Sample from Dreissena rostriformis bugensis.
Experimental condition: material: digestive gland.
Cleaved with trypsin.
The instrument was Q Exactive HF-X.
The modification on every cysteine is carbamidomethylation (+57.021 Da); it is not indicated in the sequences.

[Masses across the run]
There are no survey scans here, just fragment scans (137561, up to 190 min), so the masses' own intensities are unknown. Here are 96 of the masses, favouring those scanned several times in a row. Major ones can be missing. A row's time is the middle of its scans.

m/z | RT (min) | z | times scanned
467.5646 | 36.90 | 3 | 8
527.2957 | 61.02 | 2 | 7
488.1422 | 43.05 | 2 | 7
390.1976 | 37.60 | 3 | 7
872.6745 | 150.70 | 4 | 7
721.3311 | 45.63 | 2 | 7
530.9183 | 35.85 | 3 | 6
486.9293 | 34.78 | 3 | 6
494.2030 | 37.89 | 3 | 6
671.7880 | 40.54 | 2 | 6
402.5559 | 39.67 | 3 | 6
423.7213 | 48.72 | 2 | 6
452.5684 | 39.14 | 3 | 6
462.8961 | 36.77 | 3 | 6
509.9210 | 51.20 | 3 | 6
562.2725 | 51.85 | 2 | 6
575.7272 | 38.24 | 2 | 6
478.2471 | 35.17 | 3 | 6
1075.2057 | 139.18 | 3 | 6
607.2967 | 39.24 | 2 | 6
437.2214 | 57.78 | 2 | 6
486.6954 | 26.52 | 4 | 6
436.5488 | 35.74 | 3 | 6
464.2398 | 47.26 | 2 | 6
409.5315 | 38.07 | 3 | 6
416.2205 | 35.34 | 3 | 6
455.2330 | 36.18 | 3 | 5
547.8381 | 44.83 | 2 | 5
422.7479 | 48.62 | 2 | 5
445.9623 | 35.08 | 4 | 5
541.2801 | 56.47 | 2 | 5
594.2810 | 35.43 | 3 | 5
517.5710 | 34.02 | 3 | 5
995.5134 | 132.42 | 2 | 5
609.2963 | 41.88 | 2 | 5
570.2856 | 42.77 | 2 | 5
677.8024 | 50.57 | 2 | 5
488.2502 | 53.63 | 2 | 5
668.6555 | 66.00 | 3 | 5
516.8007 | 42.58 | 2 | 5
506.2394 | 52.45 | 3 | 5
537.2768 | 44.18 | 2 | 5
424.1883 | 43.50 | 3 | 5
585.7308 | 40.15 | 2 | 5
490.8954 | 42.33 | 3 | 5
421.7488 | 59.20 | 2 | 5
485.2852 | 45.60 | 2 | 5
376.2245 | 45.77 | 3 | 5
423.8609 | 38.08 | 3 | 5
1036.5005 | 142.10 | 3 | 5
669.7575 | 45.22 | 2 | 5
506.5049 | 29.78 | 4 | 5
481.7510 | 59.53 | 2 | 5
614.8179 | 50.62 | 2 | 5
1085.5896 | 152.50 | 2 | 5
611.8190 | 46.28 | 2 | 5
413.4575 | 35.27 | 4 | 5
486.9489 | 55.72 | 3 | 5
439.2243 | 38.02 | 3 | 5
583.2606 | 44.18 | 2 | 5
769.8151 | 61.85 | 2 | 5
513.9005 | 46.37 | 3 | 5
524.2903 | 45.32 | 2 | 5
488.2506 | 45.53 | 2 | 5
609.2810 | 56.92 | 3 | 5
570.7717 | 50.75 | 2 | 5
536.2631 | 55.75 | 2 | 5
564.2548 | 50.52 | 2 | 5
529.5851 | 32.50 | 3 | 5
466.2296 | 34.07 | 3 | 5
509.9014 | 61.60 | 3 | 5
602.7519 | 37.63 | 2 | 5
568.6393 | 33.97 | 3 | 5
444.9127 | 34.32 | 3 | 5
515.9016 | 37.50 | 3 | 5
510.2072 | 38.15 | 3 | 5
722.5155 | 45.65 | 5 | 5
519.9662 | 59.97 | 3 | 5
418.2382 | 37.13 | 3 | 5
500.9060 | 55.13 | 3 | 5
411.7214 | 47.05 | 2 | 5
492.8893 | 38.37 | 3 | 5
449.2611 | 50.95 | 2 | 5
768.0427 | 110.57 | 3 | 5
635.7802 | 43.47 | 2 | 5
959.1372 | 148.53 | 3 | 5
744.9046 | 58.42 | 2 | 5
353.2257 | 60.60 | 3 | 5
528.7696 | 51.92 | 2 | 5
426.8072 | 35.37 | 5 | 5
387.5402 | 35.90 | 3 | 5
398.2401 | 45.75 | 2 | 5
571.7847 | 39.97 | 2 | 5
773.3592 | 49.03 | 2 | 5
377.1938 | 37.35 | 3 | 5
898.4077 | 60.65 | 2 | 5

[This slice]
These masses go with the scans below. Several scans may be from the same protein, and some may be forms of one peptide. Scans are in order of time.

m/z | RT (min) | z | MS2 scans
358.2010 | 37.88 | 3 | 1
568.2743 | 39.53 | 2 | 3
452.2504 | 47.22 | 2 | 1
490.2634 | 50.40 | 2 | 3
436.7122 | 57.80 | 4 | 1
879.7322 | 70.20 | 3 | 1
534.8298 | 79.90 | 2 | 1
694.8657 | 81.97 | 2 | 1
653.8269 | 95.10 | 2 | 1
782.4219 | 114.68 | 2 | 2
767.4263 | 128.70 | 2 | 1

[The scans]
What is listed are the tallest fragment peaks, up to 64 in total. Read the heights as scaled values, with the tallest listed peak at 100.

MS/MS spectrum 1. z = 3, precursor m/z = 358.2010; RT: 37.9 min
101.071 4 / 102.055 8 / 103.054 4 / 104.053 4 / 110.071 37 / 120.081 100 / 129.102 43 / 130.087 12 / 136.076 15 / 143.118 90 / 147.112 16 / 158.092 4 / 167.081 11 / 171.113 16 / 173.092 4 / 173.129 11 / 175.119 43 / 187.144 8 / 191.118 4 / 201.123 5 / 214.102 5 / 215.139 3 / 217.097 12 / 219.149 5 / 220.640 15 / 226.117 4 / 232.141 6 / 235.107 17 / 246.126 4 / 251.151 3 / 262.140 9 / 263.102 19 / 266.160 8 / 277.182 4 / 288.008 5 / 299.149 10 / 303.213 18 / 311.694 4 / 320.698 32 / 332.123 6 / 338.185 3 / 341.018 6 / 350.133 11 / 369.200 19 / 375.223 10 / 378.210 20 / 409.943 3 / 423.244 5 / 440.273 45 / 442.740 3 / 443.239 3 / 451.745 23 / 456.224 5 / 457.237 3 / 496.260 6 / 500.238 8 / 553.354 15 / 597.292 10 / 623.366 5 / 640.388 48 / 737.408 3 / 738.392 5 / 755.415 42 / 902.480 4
Putative peptide: AVFDSLHKR
Confidence in the match: confident
Protein: ODAD1 central coiled coil region domain-containing protein (DPMN_100306, A0A9D4LH47, Dreissena polymorpha)
Peaks accounted for: 120.081 = F immonium, 143.118 = a2, 640.388 = y5, 440.273 = y3, 175.119 = y1, 755.415 = y6, 110.071 = H immonium, 320.698 = y5²⁺, 451.745 = y7²⁺, 378.210 = y6²⁺, 263.102 = internal-FD, 303.213 = y2, 235.107 = internal-FD-CO, 171.113 = b2, 553.354 = y4, 220.640 = y3²⁺, 173.129 = internal-SL-CO, 350.133 = internal-FDS, 266.160 = internal-HK, 332.123 = internal-FDS-H2O, 738.392 = y6-NH3, 201.123 = internal-SL, 423.244 = y3-NH3, 623.366 = y5-NH3, 902.480 = y7, 277.182 = y4²⁺, 158.092 = y1-NH3, 311.694 = y5-H2O²⁺, 338.185 = internal-SLH, 443.239 = y7-H2O²⁺ iso1, 251.151 = internal-LH, 737.408 = y6-H2O, 442.740 = y7-H2O²⁺

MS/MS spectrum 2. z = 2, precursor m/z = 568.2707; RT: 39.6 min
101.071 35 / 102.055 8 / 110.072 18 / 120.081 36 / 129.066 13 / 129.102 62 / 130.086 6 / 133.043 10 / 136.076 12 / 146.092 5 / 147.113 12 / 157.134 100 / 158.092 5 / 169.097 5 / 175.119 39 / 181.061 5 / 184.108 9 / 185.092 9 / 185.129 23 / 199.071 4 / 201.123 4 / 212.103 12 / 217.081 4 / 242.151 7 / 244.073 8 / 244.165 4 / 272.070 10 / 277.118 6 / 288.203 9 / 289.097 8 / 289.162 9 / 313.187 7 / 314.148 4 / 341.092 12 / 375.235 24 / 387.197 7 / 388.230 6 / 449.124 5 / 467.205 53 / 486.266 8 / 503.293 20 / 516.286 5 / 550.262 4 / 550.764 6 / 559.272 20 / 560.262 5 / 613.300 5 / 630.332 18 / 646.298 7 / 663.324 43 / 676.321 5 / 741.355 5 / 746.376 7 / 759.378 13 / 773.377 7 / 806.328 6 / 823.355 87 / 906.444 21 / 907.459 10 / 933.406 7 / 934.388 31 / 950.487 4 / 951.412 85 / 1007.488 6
Putative peptide: AIQCCQSLR
Confidence in the match: confident
Protein: nicotinate phosphoribosyltransferase (DPMN_046831, A0A9D4D992, Dreissena polymorpha)
Peaks accounted for: 157.134 = a2, 823.355 = y6, 951.412 = y7, 467.205 = y7-H2O²⁺, 663.324 = y5, 175.119 = y1, 101.071 = Q immonium, 934.388 = y7-NH3, 375.235 = y3, 185.129 = b2, 503.293 = y4, 133.043 = C(cam) immonium, 288.203 = y2, 289.097 = internal-QC, 486.266 = y4-NH3, 646.298 = y5-NH3, 242.151 = internal-IQ, 313.187 = b3, 933.406 = y7-H2O, 806.328 = y6-NH3, 158.092 = y1-NH3, 449.124 = internal-QCC, 201.123 = internal-SL

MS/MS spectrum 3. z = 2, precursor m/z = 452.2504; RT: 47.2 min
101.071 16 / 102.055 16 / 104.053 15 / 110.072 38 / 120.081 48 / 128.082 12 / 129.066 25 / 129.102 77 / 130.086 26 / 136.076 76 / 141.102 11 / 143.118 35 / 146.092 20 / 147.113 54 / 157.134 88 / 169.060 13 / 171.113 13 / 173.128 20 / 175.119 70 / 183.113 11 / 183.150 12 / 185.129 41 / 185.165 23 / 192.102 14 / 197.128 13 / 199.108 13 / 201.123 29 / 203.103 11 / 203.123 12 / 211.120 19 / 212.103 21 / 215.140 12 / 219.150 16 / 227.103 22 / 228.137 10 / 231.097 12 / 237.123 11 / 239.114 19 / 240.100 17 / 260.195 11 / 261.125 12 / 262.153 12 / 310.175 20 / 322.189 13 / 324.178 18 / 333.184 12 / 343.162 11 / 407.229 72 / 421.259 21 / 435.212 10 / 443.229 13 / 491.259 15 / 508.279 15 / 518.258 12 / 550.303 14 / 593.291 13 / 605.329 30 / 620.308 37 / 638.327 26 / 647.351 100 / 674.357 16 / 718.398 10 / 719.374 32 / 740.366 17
Putative peptide: ALNPTPYK
Confidence in the match: confident
Protein: nicotinate phosphoribosyltransferase (DPMN_046831, A0A9D4D992, Dreissena polymorpha)
Peaks accounted for: 157.134 = a2, 129.102 = y1-H2O, 136.076 = Y immonium, 407.229 = y3, 147.113 = y1, 185.129 = b2, 719.374 = y6, 605.329 = y5, 130.086 = y1-NH3, 310.175 = y2, 740.366 = b7-NH3, 508.279 = y4

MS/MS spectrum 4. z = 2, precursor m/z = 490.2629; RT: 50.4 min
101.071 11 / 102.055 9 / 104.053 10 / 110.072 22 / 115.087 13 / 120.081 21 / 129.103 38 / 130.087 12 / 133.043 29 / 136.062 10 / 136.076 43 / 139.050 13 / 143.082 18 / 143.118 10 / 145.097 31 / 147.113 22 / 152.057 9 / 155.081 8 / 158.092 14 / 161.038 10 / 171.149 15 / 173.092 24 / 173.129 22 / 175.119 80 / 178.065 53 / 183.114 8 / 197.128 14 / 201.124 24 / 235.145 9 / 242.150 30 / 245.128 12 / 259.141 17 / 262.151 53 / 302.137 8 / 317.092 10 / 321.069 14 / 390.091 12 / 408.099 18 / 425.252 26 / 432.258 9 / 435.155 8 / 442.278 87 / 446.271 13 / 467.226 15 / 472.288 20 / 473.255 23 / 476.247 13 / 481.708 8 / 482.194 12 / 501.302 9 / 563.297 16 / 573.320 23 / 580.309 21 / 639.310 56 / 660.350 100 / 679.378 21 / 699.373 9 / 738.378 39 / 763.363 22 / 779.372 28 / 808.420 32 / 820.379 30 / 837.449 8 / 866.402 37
Putative peptide: AAVVYVDSR
Confidence in the match: confident
Protein: Ketimine reductase mu-crystallin (DPMN_041283, A0A9D4CWM6, Dreissena polymorpha)
Peaks accounted for: 175.119 = y1, 639.310 = y5, 262.151 = y2, 136.076 = Y immonium, 738.378 = y6, 242.150 = b3, 143.082 = b2, 158.092 = y1-NH3, 476.247 = y4, 115.087 = a2, 837.449 = y7, 302.137 = internal-VDS

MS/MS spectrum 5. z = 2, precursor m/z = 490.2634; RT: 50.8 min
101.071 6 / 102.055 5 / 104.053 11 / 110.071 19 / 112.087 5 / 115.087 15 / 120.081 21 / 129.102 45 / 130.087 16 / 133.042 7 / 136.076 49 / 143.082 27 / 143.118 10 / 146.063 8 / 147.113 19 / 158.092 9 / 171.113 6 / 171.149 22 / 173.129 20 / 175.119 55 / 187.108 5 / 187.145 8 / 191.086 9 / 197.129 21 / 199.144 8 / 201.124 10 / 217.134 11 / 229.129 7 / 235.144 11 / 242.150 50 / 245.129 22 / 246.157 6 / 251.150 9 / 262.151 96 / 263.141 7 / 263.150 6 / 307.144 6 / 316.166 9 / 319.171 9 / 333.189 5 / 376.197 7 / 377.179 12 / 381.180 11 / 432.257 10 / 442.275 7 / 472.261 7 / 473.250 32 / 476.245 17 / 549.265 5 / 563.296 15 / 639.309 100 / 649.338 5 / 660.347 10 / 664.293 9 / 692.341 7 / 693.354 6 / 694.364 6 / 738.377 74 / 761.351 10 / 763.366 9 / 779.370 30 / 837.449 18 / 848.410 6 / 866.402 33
The same precursor as scan 4 and at about the same time. Recurring here: scan 4's b2, b3, y1, y2, y4, y5, y6 and y7.
Putative peptide: AAVVYVDSR
Confidence in the match: confident
Protein: Ketimine reductase mu-crystallin (DPMN_041283, A0A9D4CWM6, Dreissena polymorpha)
Peaks accounted for: 639.309 = y5, 262.151 = y2, 738.377 = y6, 175.119 = y1, 242.150 = b3, 136.076 = Y immonium, 143.082 = b2, 171.149 = internal-VV-CO, 837.449 = y7, 476.245 = y4, 115.087 = a2, 377.179 = y3, 235.144 = internal-VY-CO, 143.118 = internal-AV-CO, 158.092 = y1-NH3, 199.144 = internal-VV, 263.141 = internal-VY, 171.113 = internal-AV, 112.087 = R-NH3 immonium

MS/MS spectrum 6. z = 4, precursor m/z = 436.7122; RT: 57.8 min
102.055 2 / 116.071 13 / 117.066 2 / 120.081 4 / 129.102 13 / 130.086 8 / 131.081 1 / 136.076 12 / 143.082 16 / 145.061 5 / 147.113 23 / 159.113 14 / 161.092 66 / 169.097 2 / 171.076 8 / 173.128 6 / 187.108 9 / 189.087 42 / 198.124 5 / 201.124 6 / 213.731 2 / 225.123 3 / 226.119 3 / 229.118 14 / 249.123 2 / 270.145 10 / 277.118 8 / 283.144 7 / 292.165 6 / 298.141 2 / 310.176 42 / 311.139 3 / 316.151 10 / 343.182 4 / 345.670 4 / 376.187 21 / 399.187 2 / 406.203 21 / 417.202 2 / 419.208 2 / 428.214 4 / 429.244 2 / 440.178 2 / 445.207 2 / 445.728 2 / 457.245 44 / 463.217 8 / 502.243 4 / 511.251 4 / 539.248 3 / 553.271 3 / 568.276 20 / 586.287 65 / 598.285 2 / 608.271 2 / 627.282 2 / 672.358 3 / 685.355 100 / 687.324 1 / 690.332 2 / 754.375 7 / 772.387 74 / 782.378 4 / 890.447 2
Putative peptide: unassigned

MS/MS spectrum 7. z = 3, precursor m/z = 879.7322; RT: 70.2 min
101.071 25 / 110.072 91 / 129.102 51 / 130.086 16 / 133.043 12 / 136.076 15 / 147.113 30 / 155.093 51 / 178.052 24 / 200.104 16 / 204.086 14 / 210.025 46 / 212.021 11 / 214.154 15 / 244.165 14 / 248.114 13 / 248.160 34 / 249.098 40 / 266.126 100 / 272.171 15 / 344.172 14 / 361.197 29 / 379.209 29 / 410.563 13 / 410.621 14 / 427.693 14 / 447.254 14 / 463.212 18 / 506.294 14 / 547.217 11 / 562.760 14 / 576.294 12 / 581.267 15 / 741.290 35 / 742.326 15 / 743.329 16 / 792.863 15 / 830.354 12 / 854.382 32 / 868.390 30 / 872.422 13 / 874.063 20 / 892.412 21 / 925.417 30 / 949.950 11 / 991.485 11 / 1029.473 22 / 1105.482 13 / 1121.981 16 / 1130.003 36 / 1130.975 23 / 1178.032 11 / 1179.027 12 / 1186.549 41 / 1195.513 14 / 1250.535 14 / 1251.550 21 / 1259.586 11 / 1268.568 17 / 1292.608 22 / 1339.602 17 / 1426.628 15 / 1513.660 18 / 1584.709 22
Putative peptide: HQISDCIAQASSAYEERDEAQTK
Confidence in the match: confident
Protein: ODAD1 central coiled coil region domain-containing protein (DPMN_100306, A0A9D4LH47, Dreissena polymorpha)
Peaks accounted for: 266.126 = b2, 110.072 = H immonium, 129.102 = y1-H2O, 1186.549 = y21²⁺, 249.098 = b2-NH3, 1130.003 = y20²⁺, 741.290 = b6, 248.160 = y2, 854.382 = b7, 925.417 = b8, 147.113 = y1, 379.209 = b3, 361.197 = b3-H2O, 101.071 = Q immonium, 1584.709 = y14, 892.412 = y16²⁺, 1251.550 = y10-NH3, 874.063 = p-NH3³⁺, 463.212 = b8²⁺, 1513.660 = y13, 1268.568 = y10, 1339.602 = y11, 200.104 = internal-AQ, 130.086 = y1-NH3, 792.863 = y14²⁺, 1426.628 = y12, 136.076 = Y immonium, 581.267 = b5, 1195.513 = b21²⁺, 562.760 = b10²⁺, 447.254 = y4, 427.693 = b7²⁺, 248.114 = b2-H2O, 133.043 = C(cam) immonium, 576.294 = y5, 1178.032 = y21-NH3²⁺

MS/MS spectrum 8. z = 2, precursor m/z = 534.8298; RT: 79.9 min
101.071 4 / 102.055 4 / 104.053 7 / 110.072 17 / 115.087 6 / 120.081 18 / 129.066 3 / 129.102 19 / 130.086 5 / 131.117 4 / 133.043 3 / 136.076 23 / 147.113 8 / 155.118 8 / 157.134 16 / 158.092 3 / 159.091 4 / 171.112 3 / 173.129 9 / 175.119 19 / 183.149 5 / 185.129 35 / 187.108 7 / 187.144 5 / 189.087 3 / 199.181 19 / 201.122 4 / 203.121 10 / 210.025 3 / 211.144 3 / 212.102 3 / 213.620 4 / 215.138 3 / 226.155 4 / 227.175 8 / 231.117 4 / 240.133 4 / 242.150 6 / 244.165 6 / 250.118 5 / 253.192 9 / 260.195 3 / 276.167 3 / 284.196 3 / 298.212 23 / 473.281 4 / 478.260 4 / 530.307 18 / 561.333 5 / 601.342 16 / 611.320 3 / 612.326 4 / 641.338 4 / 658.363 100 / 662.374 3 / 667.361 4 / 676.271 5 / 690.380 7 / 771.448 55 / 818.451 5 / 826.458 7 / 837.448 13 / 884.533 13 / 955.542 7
Putative peptide: LAILGAGVQAR
Confidence in the match: confident
Protein: Ketimine reductase mu-crystallin (DPMN_041283, A0A9D4CWM6, Dreissena polymorpha)
Peaks accounted for: 658.363 = y7, 771.448 = y8, 185.129 = b2, 298.212 = b3, 175.119 = y1, 199.181 = internal-IL-CO, 530.307 = y5, 601.342 = y6, 157.134 = a2, 884.533 = y9, 227.175 = internal-IL, 242.150 = internal-LGA, 641.338 = y7-NH3, 101.071 = Q immonium, 473.281 = y4, 158.092 = y1-NH3, 284.196 = internal-ILG, 129.066 = internal-GA, 171.112 = internal-LG

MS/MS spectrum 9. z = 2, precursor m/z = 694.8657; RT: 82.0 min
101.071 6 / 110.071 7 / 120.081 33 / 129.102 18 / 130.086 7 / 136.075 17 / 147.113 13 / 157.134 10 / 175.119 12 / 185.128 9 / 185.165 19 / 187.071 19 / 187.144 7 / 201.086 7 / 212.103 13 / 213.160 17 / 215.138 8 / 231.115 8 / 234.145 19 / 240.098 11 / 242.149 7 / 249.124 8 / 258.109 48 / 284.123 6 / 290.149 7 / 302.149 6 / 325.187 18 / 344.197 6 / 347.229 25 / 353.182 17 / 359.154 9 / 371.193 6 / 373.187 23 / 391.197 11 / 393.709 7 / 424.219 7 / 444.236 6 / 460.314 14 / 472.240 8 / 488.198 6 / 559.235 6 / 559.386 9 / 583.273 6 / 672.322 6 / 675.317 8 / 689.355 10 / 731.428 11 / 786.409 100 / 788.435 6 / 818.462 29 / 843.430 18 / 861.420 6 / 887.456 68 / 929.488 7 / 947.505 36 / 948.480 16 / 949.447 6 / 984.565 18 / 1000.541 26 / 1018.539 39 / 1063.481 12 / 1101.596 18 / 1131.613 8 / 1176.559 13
Putative peptide: EGALAESGDVILSK
Confidence in the match: confident
Protein: Ketimine reductase mu-crystallin (DPMN_041283, A0A9D4CWM6, Dreissena polymorpha)
Peaks accounted for: 258.109 = b3, 1018.539 = y10, 947.505 = y9, 818.462 = y8, 347.229 = y3, 187.071 = b2, 234.145 = y2, 129.102 = y1-H2O, 353.182 = b4-H2O, 460.314 = y4, 147.113 = y1, 240.098 = b3-H2O, 731.428 = y7, 559.386 = y5, 359.154 = internal-SGDV, 929.488 = y9-H2O, 424.219 = b5-H2O, 242.149 = internal-GAL, 130.086 = y1-NH3, 371.193 = b4

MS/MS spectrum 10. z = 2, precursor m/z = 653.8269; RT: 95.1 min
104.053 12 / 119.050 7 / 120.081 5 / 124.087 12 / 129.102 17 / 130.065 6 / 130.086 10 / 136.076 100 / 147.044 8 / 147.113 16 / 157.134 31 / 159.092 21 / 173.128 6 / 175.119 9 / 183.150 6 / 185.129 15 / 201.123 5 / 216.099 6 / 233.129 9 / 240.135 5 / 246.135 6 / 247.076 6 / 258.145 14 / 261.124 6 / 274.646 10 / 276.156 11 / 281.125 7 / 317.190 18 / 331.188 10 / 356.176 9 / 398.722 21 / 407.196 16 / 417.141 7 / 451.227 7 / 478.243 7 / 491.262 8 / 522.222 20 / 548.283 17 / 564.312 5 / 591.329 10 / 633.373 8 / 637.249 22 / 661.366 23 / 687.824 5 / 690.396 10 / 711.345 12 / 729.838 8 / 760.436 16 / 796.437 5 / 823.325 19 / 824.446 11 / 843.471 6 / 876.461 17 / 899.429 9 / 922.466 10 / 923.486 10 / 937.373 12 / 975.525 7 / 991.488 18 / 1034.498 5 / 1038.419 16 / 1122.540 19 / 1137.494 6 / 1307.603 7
Putative peptide: AIMDGEVITAMR
Confidence in the match: confident
Protein: Ketimine reductase mu-crystallin (DPMN_041283, A0A9D4CWM6, Dreissena polymorpha)
Peaks accounted for: 157.134 = a2, 991.488 = y9, 876.461 = y8, 185.129 = b2, 104.053 = M immonium, 591.329 = y5, 690.396 = y6, 175.119 = y1, 478.243 = y4

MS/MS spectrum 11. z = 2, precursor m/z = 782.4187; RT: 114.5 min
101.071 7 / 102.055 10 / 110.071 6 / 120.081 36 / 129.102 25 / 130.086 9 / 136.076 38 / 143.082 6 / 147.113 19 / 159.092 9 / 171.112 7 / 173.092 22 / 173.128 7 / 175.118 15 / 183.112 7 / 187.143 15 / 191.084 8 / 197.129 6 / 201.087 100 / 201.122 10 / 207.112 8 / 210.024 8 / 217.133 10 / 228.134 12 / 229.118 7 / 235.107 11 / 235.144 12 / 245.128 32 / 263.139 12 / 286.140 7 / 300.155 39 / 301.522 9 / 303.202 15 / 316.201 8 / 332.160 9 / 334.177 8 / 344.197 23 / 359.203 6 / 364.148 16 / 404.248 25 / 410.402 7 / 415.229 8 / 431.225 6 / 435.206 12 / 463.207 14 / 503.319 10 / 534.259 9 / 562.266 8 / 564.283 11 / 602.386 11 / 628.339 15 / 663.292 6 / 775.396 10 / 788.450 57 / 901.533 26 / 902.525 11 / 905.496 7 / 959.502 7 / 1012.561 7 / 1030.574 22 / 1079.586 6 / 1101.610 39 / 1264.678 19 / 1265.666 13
Putative peptide: AEVYAELGEVVTGVK
Confidence in the match: confident
Protein: Ketimine reductase mu-crystallin (DPMN_041283, A0A9D4CWM6, Dreissena polymorpha)
Peaks accounted for: 201.087 = b2, 788.450 = y8, 1101.610 = y11, 300.155 = b3, 136.076 = Y immonium, 901.533 = y9, 129.102 = y1-H2O, 404.248 = y4, 1030.574 = y10, 173.092 = a2, 1264.678 = y12, 147.113 = y1, 364.148 = internal-YAE, 303.202 = y3, 263.139 = internal-VY, 235.144 = internal-VY-CO, 602.386 = y6, 235.107 = internal-YA, 503.319 = y5, 201.122 = internal-VT, 102.055 = E immonium, 534.259 = b5, 130.086 = y1-NH3, 207.112 = internal-YA-CO, 334.177 = internal-VYA, 286.140 = internal-GEV, 229.118 = internal-EV, 183.112 = internal-VT-H2O, 173.128 = internal-VT-CO, 1012.561 = y10-H2O, 171.112 = internal-LG, 663.292 = b6

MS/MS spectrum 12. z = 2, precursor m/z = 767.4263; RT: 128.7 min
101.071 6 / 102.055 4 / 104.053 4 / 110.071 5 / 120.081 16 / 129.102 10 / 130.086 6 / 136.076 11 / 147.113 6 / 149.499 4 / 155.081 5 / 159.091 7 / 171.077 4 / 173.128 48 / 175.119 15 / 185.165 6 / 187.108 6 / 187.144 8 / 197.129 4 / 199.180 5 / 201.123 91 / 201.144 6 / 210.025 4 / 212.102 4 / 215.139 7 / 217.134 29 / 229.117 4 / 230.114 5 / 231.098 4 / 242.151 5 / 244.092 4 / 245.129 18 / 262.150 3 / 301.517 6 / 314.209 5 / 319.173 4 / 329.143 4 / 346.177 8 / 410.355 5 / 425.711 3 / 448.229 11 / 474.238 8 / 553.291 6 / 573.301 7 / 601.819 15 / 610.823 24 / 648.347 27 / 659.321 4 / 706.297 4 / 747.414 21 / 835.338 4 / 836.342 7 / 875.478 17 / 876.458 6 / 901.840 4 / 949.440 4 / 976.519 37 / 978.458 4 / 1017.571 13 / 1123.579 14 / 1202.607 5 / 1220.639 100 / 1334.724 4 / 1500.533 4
Putative peptide: TVIPFTQVTVWSR
Confidence in the match: confident
Protein: Ketimine reductase mu-crystallin (DPMN_041283, A0A9D4CWM6, Dreissena polymorpha)
Peaks accounted for: 1220.639 = y10, 201.123 = b2, 173.128 = a2, 976.519 = y8, 217.134 = internal-PF-CO, 648.347 = y5, 610.823 = y10²⁺, 747.414 = y6, 245.129 = internal-PF, 875.478 = y7, 120.081 = F immonium, 601.819 = y10-H2O²⁺, 175.119 = y1, 1123.579 = y9, 448.229 = y3, 346.177 = internal-PFT, 573.301 = internal-PFTQV, 159.091 = W immonium, 101.071 = Q immonium, 553.291 = y9-H2O²⁺, 230.114 = internal-TQ, 314.209 = b3, 212.102 = internal-TQ-H2O, 262.150 = y2

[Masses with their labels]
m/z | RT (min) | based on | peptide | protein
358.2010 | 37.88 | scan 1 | AVFDSLHKR | ODAD1 central coiled coil region domain-containing protein (A0A9D4LH47)
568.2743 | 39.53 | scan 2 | AIQCCQSLR | nicotinate phosphoribosyltransferase (A0A9D4D992)
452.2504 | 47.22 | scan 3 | ALNPTPYK | nicotinate phosphoribosyltransferase (A0A9D4D992)
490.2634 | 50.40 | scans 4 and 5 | AAVVYVDSR | Ketimine reductase mu-crystallin (A0A9D4CWM6)
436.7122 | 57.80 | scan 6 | unassigned | -
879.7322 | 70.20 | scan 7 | HQISDCIAQASSAYEERDEAQTK | ODAD1 central coiled coil region domain-containing protein (A0A9D4LH47)
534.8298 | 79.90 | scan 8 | LAILGAGVQAR | Ketimine reductase mu-crystallin (A0A9D4CWM6)
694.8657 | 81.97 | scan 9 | EGALAESGDVILSK | Ketimine reductase mu-crystallin (A0A9D4CWM6)
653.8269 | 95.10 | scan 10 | AIMDGEVITAMR | Ketimine reductase mu-crystallin (A0A9D4CWM6)
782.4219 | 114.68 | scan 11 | AEVYAELGEVVTGVK | Ketimine reductase mu-crystallin (A0A9D4CWM6)
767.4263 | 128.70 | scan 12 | TVIPFTQVTVWSR | Ketimine reductase mu-crystallin (A0A9D4CWM6)

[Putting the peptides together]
- Scans 1 and 7: 2 peptides of ODAD1 central coiled coil region domain-containing protein (DPMN_100306, A0A9D4LH47, Dreissena polymorpha). These scans cover residues 202-210 and 220-242 of its 580 residues.
- Scans 2 and 3: 2 peptides of nicotinate phosphoribosyltransferase (DPMN_046831, A0A9D4D992, Dreissena polymorpha). These scans cover residues 170-178 and 184-191 of its 191 residues.
- Scans 4, 5, 8, 9, 10, 11 and 12: 6 peptides of Ketimine reductase mu-crystallin (DPMN_041283, A0A9D4CWM6, Dreissena polymorpha). These scans cover residues 51-62, 82-92, 100-112 and 184-221 of its 260 residues.